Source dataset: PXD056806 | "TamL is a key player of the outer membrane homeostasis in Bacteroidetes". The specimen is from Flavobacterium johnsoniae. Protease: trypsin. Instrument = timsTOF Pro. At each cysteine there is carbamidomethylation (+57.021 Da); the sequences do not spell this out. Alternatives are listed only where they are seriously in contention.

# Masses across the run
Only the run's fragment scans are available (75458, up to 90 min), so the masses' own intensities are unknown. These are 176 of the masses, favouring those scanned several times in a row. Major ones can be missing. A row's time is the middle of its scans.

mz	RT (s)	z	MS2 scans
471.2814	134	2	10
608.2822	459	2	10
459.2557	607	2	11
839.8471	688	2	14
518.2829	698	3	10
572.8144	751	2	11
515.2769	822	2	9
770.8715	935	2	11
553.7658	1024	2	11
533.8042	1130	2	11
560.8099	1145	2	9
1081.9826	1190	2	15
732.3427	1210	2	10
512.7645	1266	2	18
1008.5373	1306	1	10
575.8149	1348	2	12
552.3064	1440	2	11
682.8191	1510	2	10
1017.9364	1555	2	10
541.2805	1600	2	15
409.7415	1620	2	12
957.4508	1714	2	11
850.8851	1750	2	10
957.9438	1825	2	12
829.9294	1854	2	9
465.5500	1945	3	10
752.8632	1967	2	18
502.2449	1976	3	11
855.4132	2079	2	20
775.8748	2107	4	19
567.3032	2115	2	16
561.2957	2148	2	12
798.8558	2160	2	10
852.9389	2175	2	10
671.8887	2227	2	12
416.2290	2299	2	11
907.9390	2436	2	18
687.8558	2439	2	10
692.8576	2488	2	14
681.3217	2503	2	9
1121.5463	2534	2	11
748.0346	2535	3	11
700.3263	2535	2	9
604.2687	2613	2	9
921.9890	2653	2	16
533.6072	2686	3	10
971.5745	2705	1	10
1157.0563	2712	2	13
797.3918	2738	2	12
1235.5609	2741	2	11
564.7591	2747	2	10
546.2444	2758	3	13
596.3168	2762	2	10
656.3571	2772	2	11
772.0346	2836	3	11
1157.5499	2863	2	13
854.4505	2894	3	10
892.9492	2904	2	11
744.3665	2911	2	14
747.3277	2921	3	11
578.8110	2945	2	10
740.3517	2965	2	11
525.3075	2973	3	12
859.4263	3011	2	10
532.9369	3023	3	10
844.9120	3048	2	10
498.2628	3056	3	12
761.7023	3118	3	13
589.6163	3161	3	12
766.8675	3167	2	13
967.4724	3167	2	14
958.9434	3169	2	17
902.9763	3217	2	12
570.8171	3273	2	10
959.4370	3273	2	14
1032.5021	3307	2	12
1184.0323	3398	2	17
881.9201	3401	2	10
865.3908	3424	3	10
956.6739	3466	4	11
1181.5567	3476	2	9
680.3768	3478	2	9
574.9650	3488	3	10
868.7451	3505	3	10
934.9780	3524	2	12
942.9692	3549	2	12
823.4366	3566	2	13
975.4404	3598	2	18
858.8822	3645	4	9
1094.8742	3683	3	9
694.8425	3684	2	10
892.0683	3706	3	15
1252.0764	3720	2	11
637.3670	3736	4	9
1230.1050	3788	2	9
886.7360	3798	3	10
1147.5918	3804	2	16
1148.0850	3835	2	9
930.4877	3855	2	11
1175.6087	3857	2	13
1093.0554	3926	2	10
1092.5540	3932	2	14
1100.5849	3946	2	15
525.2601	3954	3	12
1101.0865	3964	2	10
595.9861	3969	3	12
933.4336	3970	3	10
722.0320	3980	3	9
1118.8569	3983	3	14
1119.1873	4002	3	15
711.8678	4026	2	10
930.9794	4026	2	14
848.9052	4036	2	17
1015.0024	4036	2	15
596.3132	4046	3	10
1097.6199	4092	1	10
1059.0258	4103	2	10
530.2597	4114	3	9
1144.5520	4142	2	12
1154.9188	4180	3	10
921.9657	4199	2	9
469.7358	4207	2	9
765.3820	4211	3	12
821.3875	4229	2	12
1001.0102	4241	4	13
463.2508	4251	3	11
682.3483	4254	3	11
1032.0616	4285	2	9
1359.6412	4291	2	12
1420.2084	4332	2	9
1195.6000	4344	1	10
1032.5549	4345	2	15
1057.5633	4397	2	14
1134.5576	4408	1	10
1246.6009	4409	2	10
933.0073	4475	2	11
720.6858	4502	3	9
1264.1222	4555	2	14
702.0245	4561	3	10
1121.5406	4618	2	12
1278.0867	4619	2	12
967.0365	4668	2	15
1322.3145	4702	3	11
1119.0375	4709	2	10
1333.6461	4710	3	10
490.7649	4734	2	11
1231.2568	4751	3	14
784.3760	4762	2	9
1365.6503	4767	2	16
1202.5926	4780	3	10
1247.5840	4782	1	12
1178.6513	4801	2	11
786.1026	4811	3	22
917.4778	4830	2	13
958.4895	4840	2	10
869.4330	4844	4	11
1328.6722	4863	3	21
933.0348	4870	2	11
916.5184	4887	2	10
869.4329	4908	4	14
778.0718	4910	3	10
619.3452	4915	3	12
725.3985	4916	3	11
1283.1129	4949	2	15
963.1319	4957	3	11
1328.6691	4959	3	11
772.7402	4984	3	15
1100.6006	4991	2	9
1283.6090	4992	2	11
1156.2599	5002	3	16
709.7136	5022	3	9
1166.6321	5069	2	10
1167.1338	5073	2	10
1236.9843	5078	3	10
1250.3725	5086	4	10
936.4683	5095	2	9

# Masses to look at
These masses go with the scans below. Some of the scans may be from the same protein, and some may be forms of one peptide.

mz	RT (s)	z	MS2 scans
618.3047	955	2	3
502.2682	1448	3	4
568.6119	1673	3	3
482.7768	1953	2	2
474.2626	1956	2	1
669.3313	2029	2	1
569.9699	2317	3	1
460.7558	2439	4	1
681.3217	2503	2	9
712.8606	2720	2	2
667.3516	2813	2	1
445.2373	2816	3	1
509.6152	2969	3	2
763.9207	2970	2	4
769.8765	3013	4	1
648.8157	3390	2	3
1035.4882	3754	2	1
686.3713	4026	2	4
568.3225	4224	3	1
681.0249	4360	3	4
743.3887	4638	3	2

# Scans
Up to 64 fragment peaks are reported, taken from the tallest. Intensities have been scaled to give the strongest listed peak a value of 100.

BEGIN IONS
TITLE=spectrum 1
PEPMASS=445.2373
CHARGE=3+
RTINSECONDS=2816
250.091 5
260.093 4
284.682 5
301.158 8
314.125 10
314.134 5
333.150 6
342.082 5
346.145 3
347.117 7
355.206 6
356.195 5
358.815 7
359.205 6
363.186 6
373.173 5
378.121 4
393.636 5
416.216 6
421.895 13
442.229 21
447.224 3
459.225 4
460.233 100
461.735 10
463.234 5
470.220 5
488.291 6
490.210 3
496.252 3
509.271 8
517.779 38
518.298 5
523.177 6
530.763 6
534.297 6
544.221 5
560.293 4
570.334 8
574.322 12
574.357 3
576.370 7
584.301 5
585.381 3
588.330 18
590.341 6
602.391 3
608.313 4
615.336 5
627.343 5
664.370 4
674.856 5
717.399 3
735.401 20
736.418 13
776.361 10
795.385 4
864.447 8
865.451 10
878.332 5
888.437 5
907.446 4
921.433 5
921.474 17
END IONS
Ion assignments: [(363.186, "y3"), (460.233, "y4"), (588.330, "y5"), (735.401, "y6"), (864.447, "y7"), (921.474, "y8"), (517.779, "y9++"), (574.322, "y10++"), (442.229, "y4-H2O"), (717.399, "y6-H2O"), (359.205, "y6-H2O++"), (509.271, "y9-NH3++"), (314.134, "int(PTD)"), (447.224, "int(LGEF)")]
Proposed sequence: GELLGEFKPTDK
Assignment confidence: 99%
Runners-up: none close

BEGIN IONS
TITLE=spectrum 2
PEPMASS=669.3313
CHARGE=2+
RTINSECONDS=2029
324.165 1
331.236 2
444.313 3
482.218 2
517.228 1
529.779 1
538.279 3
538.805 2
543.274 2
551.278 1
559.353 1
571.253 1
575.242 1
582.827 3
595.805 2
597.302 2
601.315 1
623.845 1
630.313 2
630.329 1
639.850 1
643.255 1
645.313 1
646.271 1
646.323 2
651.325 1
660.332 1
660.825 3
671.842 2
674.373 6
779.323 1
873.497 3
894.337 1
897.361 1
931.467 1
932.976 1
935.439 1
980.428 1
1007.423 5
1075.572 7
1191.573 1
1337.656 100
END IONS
Ion assignments: [(331.236, "y3"), (444.313, "y4"), (559.353, "y5"), (674.373, "y6"), (873.497, "y8"), (1075.572, "y10"), (538.279, "y10++"), (595.805, "y11++"), (779.323, "b7"), (894.337, "b8"), (1007.423, "b9"), (1191.573, "b11"), (529.779, "y10-NH3++"), (575.242, "b5-H2O"), (646.271, "b6-H2O"), (660.332, "p-H2O++"), (660.825, "p-NH3++"), (1337.656, "p")]
Proposed sequence: FDSDKADDLIAK
Assignment confidence: 99%
Runners-up: none close

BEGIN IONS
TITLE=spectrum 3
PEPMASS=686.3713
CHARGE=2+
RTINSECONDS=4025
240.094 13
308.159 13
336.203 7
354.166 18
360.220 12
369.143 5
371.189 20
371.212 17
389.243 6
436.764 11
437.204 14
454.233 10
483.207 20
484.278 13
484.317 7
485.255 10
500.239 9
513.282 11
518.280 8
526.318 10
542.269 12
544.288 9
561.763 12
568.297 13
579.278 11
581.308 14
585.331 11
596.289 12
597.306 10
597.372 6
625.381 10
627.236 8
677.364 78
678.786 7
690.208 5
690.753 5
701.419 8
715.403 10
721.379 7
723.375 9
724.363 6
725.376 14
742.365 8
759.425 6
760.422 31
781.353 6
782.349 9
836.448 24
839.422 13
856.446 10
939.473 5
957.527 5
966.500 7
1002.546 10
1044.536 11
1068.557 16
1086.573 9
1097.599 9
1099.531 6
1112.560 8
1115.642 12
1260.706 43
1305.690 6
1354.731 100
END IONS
Ion assignments: [(389.243, "y3"), (518.280, "y4"), (759.425, "y6"), (436.764, "y7++"), (371.189, "b3"), (500.239, "b4"), (1112.560, "b9"), (371.212, "y6-H2O++"), (1097.599, "y9-NH3"), (240.094, "b2-H2O"), (354.166, "b3-NH3"), (483.207, "b4-NH3"), (596.289, "b5-NH3"), (723.375, "b6-H2O"), (724.363, "b6-NH3"), (836.448, "b7-H2O"), (966.500, "b8-NH3"), (677.364, "p-H2O++"), (484.278, "int(LEIQ)")]
Proposed sequence: QELEIQLEELK
Assignment confidence: 99%
Runners-up: none close

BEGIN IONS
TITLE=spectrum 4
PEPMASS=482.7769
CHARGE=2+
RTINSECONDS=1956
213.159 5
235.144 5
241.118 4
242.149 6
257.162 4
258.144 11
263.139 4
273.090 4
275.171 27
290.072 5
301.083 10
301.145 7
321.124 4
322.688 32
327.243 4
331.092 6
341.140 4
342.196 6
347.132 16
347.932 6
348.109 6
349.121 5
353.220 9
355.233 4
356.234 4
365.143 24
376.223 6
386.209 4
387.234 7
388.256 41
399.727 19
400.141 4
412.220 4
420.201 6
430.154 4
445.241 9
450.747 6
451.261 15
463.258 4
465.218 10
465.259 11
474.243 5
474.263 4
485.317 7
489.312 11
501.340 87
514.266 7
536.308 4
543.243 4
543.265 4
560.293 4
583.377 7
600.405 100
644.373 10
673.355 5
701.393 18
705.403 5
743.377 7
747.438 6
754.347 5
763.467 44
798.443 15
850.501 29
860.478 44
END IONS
Ion assignments: [(275.171, "y2"), (388.256, "y3"), (501.340, "y4"), (600.405, "y5"), (763.467, "y6"), (850.501, "y7"), (365.143, "b3"), (257.162, "y2-H2O"), (258.144, "y2-NH3"), (583.377, "y5-NH3"), (347.132, "b3-H2O"), (673.355, "b6-NH3"), (474.263, "p-NH3++"), (213.159, "int(VI)"), (235.144, "int(YV-CO)"), (242.149, "int(IQ)"), (263.139, "int(YV)"), (355.233, "int(IIQ)"), (376.223, "int(YVI)")]
Proposed sequence: NSYVIIQK
Assignment confidence: 99%
Runners-up: none close

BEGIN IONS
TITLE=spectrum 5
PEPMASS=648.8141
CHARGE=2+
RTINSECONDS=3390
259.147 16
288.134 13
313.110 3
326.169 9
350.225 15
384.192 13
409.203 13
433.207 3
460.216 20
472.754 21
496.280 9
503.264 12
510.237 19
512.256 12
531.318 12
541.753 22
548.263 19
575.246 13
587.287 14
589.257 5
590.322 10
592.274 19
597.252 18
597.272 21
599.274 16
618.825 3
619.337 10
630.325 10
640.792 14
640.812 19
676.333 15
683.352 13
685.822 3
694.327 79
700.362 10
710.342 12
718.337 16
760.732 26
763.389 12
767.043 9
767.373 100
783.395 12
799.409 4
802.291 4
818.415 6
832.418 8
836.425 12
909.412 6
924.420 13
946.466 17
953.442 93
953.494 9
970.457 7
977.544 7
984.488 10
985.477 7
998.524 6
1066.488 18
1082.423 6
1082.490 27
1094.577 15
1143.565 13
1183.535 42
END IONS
Ion assignments: [(510.237, "y4"), (597.272, "y5"), (710.342, "y6"), (767.373, "y7"), (384.192, "y7++"), (953.442, "y8"), (1082.490, "y9"), (541.753, "y9++"), (1183.535, "y10"), (592.274, "y10++"), (587.287, "b5"), (700.362, "b6"), (326.169, "b3-H2O"), (512.256, "b4-H2O")]
Proposed sequence: ITEWGLSYDGR
Assignment confidence: 99%
Runners-up: none close

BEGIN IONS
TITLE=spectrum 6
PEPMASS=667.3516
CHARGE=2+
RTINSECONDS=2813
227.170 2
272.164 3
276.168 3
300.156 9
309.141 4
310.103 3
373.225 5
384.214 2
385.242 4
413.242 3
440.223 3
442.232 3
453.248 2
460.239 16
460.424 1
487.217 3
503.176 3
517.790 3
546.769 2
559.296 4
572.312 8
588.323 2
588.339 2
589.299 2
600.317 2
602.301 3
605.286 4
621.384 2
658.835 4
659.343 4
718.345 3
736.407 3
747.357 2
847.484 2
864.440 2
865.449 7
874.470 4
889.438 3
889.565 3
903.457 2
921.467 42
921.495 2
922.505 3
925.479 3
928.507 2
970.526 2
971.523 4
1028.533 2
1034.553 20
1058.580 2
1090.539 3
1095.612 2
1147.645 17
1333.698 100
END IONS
Same neutral mass as scan 1, at another charge and at about the same time. Recurring here: scan 1's y4, y5, y7 and y8.
Ion assignments: [(460.239, "y4"), (588.339, "y5"), (864.440, "y7"), (921.467, "y8"), (1034.553, "y9"), (1147.645, "y10"), (300.156, "b3"), (413.242, "b4"), (874.470, "b8"), (971.523, "b9"), (442.232, "y4-H2O"), (903.457, "y8-H2O"), (272.164, "a3"), (385.242, "a4"), (658.835, "p-NH3++"), (1333.698, "p"), (373.225, "int(FKP)")]
Proposed sequence: GELLGEFKPTDK
Assignment confidence: 99%
Runners-up: none close

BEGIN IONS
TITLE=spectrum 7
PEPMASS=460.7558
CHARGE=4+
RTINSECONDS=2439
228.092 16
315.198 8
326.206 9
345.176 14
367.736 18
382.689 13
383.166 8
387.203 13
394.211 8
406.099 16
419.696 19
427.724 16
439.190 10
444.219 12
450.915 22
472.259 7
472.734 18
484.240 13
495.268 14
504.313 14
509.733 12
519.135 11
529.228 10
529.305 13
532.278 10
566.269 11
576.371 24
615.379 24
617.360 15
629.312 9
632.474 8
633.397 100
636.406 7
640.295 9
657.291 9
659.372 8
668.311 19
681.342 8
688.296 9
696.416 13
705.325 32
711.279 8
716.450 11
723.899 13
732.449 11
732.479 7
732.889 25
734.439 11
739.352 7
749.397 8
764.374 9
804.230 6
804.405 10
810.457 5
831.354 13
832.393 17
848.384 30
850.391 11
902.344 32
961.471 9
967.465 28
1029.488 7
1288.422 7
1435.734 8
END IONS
Ion assignments: [(576.371, "y5"), (633.397, "y6"), (732.449, "y7"), (450.915, "y12+++"), (732.889, "y13++"), (961.471, "b8"), (615.379, "y6-H2O"), (723.899, "y13-H2O++"), (472.259, "b4-H2O"), (444.219, "b7-NH3++"), (472.734, "b8-NH3++"), (345.176, "int(VGTS)")]
Proposed sequence: LYVNREEGFVGTSLKK
Assignment confidence: 90%
Runners-up: none close

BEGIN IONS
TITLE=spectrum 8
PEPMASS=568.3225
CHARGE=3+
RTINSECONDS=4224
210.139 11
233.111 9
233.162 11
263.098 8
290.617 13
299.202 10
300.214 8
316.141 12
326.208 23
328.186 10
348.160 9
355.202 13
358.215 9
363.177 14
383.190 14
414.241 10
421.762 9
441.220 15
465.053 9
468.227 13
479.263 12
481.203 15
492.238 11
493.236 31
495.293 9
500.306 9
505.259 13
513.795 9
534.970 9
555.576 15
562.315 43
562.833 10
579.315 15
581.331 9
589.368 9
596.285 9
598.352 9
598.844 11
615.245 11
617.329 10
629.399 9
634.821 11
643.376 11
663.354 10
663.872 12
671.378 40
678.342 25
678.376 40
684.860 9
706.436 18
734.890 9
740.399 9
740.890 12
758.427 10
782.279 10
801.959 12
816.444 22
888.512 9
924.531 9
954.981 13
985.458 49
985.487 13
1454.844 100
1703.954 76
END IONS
Ion assignments: [(579.315, "y5"), (678.376, "y6"), (671.378, "y12++"), (1454.844, "y13"), (888.512, "b8"), (562.833, "b10++"), (598.352, "b11++"), (562.315, "p-H2O+++"), (479.263, "int(DIIH)")]
Proposed sequence: TFIGKDIIHVAVFDK
Assignment confidence: 90%
Runners-up: none close

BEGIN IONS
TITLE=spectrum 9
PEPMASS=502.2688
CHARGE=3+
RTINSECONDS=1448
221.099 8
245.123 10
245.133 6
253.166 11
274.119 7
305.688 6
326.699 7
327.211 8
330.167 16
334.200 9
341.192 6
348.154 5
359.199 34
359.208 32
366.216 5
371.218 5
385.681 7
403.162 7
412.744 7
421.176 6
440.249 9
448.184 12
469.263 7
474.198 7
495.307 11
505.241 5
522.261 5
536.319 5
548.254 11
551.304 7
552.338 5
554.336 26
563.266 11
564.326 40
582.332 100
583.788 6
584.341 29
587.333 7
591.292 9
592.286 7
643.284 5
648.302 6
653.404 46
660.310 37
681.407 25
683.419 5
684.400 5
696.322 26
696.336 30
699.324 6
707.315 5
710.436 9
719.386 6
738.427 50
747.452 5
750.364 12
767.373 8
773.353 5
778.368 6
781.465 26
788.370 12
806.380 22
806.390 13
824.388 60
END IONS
Ion assignments: [(359.208, "y3"), (522.261, "y4"), (696.336, "y6"), (767.373, "y7"), (824.388, "y8"), (495.307, "b5"), (582.332, "b6"), (681.407, "b7"), (738.427, "b8"), (245.123, "y2-NH3"), (341.192, "y3-H2O"), (505.241, "y4-NH3"), (591.292, "y5-H2O"), (806.380, "y8-H2O"), (253.166, "b2-NH3"), (564.326, "b6-H2O"), (710.436, "a8")]
Proposed sequence: LRAPGSVGASSYPSR
Assignment confidence: 99%
Runners-up: none close

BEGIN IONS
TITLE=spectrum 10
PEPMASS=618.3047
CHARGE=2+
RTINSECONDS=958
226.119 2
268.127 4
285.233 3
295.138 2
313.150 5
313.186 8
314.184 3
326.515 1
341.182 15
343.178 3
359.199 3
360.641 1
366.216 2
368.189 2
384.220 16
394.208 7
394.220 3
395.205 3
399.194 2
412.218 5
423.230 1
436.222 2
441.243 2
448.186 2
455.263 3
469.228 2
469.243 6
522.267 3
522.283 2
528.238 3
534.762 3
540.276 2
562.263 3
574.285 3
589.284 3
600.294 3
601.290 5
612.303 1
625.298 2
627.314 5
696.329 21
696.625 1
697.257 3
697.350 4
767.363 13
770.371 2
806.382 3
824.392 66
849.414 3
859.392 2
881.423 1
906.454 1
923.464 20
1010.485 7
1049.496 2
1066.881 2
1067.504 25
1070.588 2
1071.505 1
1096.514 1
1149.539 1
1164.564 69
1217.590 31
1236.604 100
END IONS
Compared with scan 9, this peptide measures about 269.19 Da lighter. The peaks in common include scan 9's y3, y4, y6, y7 and y8. Shifted by that mass: scan 9's b5 to 226.119 (b3 here), b6 to 313.150 (b4 here), b7 to 412.218 (b5 here), b8 to 469.243 (b6 here).
Ion assignments: [(359.199, "y3"), (522.267, "y4"), (696.329, "y6"), (767.363, "y7"), (824.392, "y8"), (923.464, "y9"), (1010.485, "y10"), (1067.504, "y11"), (1164.564, "y12"), (226.119, "b3"), (313.150, "b4"), (412.218, "b5"), (469.243, "b6"), (540.276, "b7"), (627.314, "b8"), (806.382, "y8-H2O"), (1049.496, "y11-H2O"), (295.138, "b4-H2O"), (394.208, "b5-H2O"), (859.392, "b10-H2O"), (441.243, "a6"), (341.182, "int(PGSV)")]
Proposed sequence: APGSVGASSYPSR
Assignment confidence: 99%
Runners-up: none close

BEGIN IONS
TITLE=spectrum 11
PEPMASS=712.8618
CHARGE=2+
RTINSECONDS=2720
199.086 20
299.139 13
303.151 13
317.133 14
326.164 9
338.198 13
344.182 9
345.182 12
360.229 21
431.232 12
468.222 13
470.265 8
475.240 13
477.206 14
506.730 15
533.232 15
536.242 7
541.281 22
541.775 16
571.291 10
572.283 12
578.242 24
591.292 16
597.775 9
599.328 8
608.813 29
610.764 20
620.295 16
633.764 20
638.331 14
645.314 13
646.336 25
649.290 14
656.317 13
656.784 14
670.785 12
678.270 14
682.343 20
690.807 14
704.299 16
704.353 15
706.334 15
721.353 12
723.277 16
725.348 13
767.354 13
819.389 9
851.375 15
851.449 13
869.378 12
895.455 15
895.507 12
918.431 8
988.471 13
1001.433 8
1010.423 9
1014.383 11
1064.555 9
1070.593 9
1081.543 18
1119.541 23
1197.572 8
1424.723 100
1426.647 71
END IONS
Relative to scan 5, the neutral mass is about 128.10 Da heavier. Shifted by that mass, divided by the ion's charge: that scan's y4 to 638.331 (y5 here), y7 to 895.455 (y8 here), y8 to 1081.543 (y9 here), y10++ to 656.317 (y11++ here).
Ion assignments: [(360.229, "y3"), (638.331, "y5"), (725.348, "y6"), (895.455, "y8"), (1081.543, "y9"), (541.281, "y9++"), (656.317, "y11++"), (344.182, "b3"), (682.343, "b6-H2O"), (704.353, "p-NH3++"), (1424.723, "p")]
Proposed sequence: ITEWGLSYDGRK
Assignment confidence: 99%
Runners-up: none close

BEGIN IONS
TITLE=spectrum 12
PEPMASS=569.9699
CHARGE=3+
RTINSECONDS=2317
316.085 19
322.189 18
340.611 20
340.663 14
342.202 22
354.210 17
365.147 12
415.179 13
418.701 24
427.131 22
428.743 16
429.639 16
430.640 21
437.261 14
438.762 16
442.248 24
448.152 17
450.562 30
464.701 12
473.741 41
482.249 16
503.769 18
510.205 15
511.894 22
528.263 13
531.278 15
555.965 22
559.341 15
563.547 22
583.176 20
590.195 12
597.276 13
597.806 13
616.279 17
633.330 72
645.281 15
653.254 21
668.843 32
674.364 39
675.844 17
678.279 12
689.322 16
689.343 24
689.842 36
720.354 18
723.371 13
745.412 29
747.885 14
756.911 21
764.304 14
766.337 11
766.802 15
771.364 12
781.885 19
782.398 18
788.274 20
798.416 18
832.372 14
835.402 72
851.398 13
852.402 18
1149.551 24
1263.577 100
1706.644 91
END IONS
Relative to scan 2, this peptide measures about 370.24 Da heavier. Shared peaks include that scan's y5 and y6. Shifted by that mass: that scan's b7 to 1149.551 (b10 here).
Ion assignments: [(559.341, "y5"), (674.364, "y6"), (745.412, "y7"), (437.261, "y8++"), (633.330, "b5"), (720.354, "b6"), (835.402, "b7"), (482.249, "b8++"), (1149.551, "b10"), (689.343, "b12++"), (428.743, "y8-NH3++"), (354.210, "b3-NH3"), (473.741, "b8-NH3++"), (342.202, "int(DLI)"), (415.179, "int(ADDL)"), (689.842, "b12++ isotope")]
Proposed sequence: ITRFDSDKADDLIAK
Assignment confidence: 99%
Runners-up: none close

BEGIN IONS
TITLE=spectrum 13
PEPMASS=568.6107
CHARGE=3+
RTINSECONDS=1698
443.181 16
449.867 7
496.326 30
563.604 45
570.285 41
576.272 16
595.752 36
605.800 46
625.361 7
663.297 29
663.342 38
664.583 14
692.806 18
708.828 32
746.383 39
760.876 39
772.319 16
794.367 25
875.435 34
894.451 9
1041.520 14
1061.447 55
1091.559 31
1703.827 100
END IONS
Ion assignments: [(496.326, "y4"), (625.361, "y5"), (1041.520, "y9"), (576.272, "b5"), (663.297, "b6"), (894.451, "y8-H2O"), (1061.447, "b10-H2O"), (595.752, "b11-H2O++")]
Proposed sequence: KEGFNSEEASEVIHK
Assignment confidence: 90%
Runners-up: none close

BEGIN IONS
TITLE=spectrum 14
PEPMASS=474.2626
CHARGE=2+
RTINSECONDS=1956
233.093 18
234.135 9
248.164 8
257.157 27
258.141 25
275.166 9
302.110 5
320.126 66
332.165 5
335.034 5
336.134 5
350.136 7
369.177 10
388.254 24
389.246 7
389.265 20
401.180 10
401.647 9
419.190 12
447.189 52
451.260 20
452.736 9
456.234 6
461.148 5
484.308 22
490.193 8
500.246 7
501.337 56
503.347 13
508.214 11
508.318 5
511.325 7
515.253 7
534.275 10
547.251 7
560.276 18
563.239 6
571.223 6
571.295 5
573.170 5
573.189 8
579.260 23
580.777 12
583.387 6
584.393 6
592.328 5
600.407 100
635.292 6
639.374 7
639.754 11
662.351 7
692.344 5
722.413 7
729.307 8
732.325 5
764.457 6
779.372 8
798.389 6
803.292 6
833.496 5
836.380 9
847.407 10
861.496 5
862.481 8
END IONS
Ion assignments: [(275.166, "y2"), (388.254, "y3"), (501.337, "y4"), (600.407, "y5"), (447.189, "b4"), (560.276, "b5"), (258.141, "y2-NH3"), (484.308, "y4-NH3"), (583.387, "y5-NH3"), (320.126, "a3"), (419.190, "a4")]
Proposed sequence: N[Ammonia-loss]SYVIIQK
Assignment confidence: 40%
Runners-up: other (60%)

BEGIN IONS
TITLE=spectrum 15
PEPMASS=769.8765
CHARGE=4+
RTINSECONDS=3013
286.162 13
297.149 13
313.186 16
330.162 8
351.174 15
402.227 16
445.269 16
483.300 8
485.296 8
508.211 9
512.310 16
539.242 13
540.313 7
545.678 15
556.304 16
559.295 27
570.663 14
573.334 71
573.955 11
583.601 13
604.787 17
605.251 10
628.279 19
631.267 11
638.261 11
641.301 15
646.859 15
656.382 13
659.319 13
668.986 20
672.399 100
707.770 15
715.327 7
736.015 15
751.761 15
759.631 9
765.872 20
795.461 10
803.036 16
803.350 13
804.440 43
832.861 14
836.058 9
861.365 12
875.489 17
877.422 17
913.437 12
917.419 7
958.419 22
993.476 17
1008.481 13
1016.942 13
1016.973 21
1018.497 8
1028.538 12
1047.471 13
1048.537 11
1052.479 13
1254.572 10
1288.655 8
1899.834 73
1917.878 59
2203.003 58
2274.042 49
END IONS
Ion assignments: [(445.269, "y4"), (573.334, "y5"), (672.399, "y6"), (402.227, "y7++"), (483.300, "b5"), (540.313, "b6"), (1917.878, "b18"), (2203.003, "b21"), (2274.042, "b22"), (556.304, "y5-NH3"), (1028.538, "y10-H2O"), (1899.834, "b18-H2O"), (313.186, "int(NVV)")]
Proposed sequence: VANVVGHTM[Oxidation]QYHPHGDASIGDAMVQIGQK
Assignment confidence: 85%
Runners-up: other (15%)

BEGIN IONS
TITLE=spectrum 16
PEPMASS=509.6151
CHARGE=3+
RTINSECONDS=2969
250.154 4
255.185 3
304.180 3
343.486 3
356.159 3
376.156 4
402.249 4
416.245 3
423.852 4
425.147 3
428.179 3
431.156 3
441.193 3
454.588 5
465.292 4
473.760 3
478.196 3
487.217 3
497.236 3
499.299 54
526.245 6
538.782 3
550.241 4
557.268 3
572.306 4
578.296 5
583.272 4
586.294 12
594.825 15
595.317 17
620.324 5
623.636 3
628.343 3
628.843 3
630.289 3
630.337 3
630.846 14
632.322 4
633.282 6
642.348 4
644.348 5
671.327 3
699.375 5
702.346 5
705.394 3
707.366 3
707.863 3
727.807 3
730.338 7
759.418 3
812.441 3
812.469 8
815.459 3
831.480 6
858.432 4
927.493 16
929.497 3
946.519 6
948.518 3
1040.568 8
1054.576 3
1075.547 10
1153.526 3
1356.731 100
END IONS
Ion assignments: [(402.249, "y3"), (499.299, "y4"), (250.154, "y4++"), (831.480, "y7"), (416.245, "y7++"), (946.519, "y8"), (473.760, "y8++"), (1075.547, "y9"), (594.825, "y10++"), (630.337, "y11++"), (1356.731, "y12"), (929.497, "y8-NH3"), (583.272, "int(PAIEDG)")]
Proposed sequence: AVPAIEDGFKPVQR
Assignment confidence: 99%
Runners-up: none close

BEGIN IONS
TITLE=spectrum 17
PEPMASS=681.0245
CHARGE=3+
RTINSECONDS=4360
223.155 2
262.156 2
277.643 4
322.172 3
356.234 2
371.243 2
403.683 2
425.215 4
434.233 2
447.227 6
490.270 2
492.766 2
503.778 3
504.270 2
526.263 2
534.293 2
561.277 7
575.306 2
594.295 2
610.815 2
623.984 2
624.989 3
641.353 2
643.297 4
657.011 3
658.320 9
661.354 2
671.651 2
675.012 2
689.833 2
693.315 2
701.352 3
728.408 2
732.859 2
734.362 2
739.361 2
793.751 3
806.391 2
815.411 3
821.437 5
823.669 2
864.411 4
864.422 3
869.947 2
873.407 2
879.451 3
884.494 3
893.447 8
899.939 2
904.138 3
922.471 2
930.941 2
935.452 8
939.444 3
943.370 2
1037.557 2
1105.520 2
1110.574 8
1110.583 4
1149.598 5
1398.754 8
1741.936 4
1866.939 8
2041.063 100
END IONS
Ion assignments: [(821.437, "y7"), (1398.754, "y12"), (643.297, "b6"), (893.447, "b8"), (447.227, "b8++"), (503.778, "b9++"), (561.277, "b10++"), (610.815, "b11++"), (732.859, "b13++"), (806.391, "b14++"), (869.947, "y15-H2O++"), (1866.939, "y16-H2O"), (739.361, "b7-NH3"), (675.012, "p-H2O+++"), (2041.063, "p")]
Proposed sequence: GVQKDDLHIDVEDFIAVK
Assignment confidence: 90%
Runners-up: none close

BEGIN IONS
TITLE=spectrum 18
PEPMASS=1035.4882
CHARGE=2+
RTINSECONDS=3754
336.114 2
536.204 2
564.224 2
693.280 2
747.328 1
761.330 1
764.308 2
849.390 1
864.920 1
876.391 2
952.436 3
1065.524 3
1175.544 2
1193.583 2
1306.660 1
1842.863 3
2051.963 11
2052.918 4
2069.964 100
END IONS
Ion assignments: [(952.436, "y8"), (1065.524, "y9"), (1193.583, "y10"), (1306.660, "y11"), (564.224, "b5"), (693.280, "b6"), (764.308, "b7"), (1175.544, "b11"), (2069.964, "p")]
Proposed sequence: EVDGYEALQLGFDDKNEK
Assignment confidence: 90%
Runners-up: none close

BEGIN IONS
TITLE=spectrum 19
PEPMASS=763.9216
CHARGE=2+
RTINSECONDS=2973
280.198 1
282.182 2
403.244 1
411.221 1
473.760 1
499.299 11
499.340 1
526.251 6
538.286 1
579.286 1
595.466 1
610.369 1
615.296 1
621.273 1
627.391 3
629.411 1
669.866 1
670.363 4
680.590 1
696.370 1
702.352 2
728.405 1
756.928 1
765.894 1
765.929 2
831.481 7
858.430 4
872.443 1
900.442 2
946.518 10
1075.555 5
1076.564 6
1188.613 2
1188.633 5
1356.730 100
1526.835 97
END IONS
Same neutral mass as scan 16, in a different charge state and at about the same time. Recurring here: that scan's y4, y7, y8, y8++, y9 and y12.
Ion assignments: [(499.299, "y4"), (627.391, "y5"), (831.481, "y7"), (946.518, "y8"), (473.760, "y8++"), (1075.555, "y9"), (538.286, "y9++"), (1188.633, "y10"), (1356.730, "y12"), (728.405, "y13++"), (696.370, "b7"), (900.442, "b9"), (610.369, "y5-NH3"), (669.866, "y12-H2O++"), (670.363, "y12-NH3++"), (1526.835, "p"), (282.182, "int(PAI)"), (411.221, "int(PAIE)"), (526.251, "int(PAIED)"), (1076.564, "y9 isotope")]
Proposed sequence: AVPAIEDGFKPVQR
Assignment confidence: 99%
Runners-up: none close

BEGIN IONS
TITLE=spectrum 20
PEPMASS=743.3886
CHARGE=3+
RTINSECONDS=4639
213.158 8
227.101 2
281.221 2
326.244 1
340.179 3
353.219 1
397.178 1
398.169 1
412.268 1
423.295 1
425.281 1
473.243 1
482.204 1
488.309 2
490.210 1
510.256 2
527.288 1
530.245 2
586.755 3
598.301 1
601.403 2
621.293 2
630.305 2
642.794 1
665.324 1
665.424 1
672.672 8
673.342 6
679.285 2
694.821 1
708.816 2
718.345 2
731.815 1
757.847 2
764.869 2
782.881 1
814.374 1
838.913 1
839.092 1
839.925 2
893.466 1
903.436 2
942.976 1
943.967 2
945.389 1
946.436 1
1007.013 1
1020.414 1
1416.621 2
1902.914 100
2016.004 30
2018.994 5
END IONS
Ion assignments: [(488.309, "y4"), (601.403, "y5"), (838.913, "y14++"), (903.436, "y15++"), (1902.914, "y16"), (2016.004, "y17"), (672.672, "y17+++"), (213.158, "b2"), (326.244, "b3"), (423.295, "b4"), (665.424, "b6"), (814.374, "b14++"), (227.101, "int(PE)"), (665.324, "int(PELSTH)")]
Proposed sequence: VIIPELSTHFDEDMIVLEK
Assignment confidence: 90%
Runners-up: none close

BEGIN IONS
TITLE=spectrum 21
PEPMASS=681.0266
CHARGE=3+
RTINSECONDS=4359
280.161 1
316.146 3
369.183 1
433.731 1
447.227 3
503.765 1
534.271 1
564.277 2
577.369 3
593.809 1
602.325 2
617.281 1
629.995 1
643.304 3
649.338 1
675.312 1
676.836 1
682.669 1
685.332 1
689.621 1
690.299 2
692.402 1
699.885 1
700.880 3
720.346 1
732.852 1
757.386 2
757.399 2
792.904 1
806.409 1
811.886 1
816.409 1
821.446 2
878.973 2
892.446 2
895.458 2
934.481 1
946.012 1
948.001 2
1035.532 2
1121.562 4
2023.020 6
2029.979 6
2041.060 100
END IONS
Same precursor as scan 17 and at about the same time. Recurring here: that scan's b6, b8++, b9++, b13++ and y7.
Ion assignments: [(577.369, "y5"), (692.402, "y6"), (821.446, "y7"), (1035.532, "y9"), (699.885, "y12++"), (757.399, "y13++"), (878.973, "y15++"), (643.304, "b6"), (447.227, "b8++"), (503.765, "b9++"), (1121.562, "b10"), (732.852, "b13++"), (806.409, "y14-NH3++"), (934.481, "y16-NH3++"), (2041.060, "p")]
Proposed sequence: GVQKDDLHIDVEDFIAVK
Assignment confidence: 99%
Runners-up: none close

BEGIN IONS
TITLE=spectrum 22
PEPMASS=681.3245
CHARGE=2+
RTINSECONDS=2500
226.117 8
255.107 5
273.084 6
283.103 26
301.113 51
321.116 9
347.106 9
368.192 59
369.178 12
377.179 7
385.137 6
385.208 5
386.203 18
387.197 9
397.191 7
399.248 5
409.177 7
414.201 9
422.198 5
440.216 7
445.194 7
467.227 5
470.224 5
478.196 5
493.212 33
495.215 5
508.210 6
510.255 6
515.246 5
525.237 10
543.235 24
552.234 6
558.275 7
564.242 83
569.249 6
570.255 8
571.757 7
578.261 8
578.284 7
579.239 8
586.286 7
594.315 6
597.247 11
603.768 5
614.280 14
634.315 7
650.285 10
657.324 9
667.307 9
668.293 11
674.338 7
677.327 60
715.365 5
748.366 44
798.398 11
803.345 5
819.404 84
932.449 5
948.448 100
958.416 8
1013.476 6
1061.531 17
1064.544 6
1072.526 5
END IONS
Ion assignments: [(493.212, "y4"), (564.242, "y5"), (677.327, "y6"), (748.366, "y7"), (819.404, "y8"), (948.448, "y9"), (1061.531, "y10"), (301.113, "b3"), (414.201, "b4"), (543.235, "b5"), (614.280, "b6"), (798.398, "b8"), (283.103, "b3-H2O"), (525.237, "b5-H2O"), (597.247, "b6-NH3"), (667.307, "b7-H2O"), (668.293, "b7-NH3"), (386.203, "a4"), (515.246, "a5"), (586.286, "a6"), (385.208, "int(IEAA)")]
Proposed sequence: EGNIEAAIAACDK
Assignment confidence: 99%
Runners-up: none close

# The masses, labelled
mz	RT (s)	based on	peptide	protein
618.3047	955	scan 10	APGSVGASSYPSR	rplC
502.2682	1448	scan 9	LRAPGSVGASSYPSR	rplC
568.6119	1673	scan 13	KEGFNSEEASEVIHK	Outer membrane transport energization protein ExbB (A0A1M5T6X2)
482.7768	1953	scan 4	NSYVIIQK	rplC
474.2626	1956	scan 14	N[Ammonia-loss]SYVIIQK (only a guess)	rplC, if the peptide is right
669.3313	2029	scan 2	FDSDKADDLIAK	Topoisomerase-4 subunit A (A0A1M5P390)
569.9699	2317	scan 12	ITRFDSDKADDLIAK	Topoisomerase-4 subunit A (A0A1M5P390)
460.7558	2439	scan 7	LYVNREEGFVGTSLKK	Topoisomerase-4 subunit A (A0A1M5P390)
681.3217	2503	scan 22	EGNIEAAIAACDK	Outer membrane transport energization protein ExbB (A0A1M5T6X2)
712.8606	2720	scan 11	ITEWGLSYDGRK	Topoisomerase-4 subunit A (A0A1M5P390)
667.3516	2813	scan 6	GELLGEFKPTDK	Topoisomerase-4 subunit A (A0A1M5P390)
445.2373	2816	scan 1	GELLGEFKPTDK	Topoisomerase-4 subunit A (A0A1M5P390)
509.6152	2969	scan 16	AVPAIEDGFKPVQR	Topoisomerase-4 subunit A (A0A1M5P390)
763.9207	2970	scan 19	AVPAIEDGFKPVQR	Topoisomerase-4 subunit A (A0A1M5P390)
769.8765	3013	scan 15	VANVVGHTM[Oxidation]QYHPHGDASIGDAMVQIGQK	Topoisomerase-4 subunit A (A0A1M5P390)
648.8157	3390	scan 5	ITEWGLSYDGR	Topoisomerase-4 subunit A (A0A1M5P390)
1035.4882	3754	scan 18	EVDGYEALQLGFDDKNEK	rplC
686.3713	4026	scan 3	QELEIQLEELK	Topoisomerase-4 subunit A (A0A1M5P390)
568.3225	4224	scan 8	TFIGKDIIHVAVFDK	Topoisomerase-4 subunit A (A0A1M5P390)
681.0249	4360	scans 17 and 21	GVQKDDLHIDVEDFIAVK	Topoisomerase-4 subunit A (A0A1M5P390)
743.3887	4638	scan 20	VIIPELSTHFDEDMIVLEK	Topoisomerase-4 subunit A (A0A1M5P390)

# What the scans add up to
- Scans 1, 2, 3, 5, 6, 7, 8, 11, 12, 15, 16, 17, 19, 20 and 21: 12 peptides of Topoisomerase-4 subunit A (SAMN05444388_105220, A0A1M5P390). These scans cover residues 82-95, 112-140, 182-193, 386-396, 461-475, 533-548, 579-593, 725-736, 748-766 and 830-847 of its 906 residues.
- Scans 4, 9, 10 and 18: 4 peptides of Large ribosomal subunit protein uL3 (rplC, A5FMY1). These scans cover residues 41-58, 140-154 and 198-205 of its 205 residues. Scan 14 may belong here too.
- Scans 13 and 22: 2 peptides of Outer membrane transport energization protein ExbB (SAMN05444388_11113, A0A1M5T6X2). These scans cover residues 111-123 and 144-158 of its 274 residues.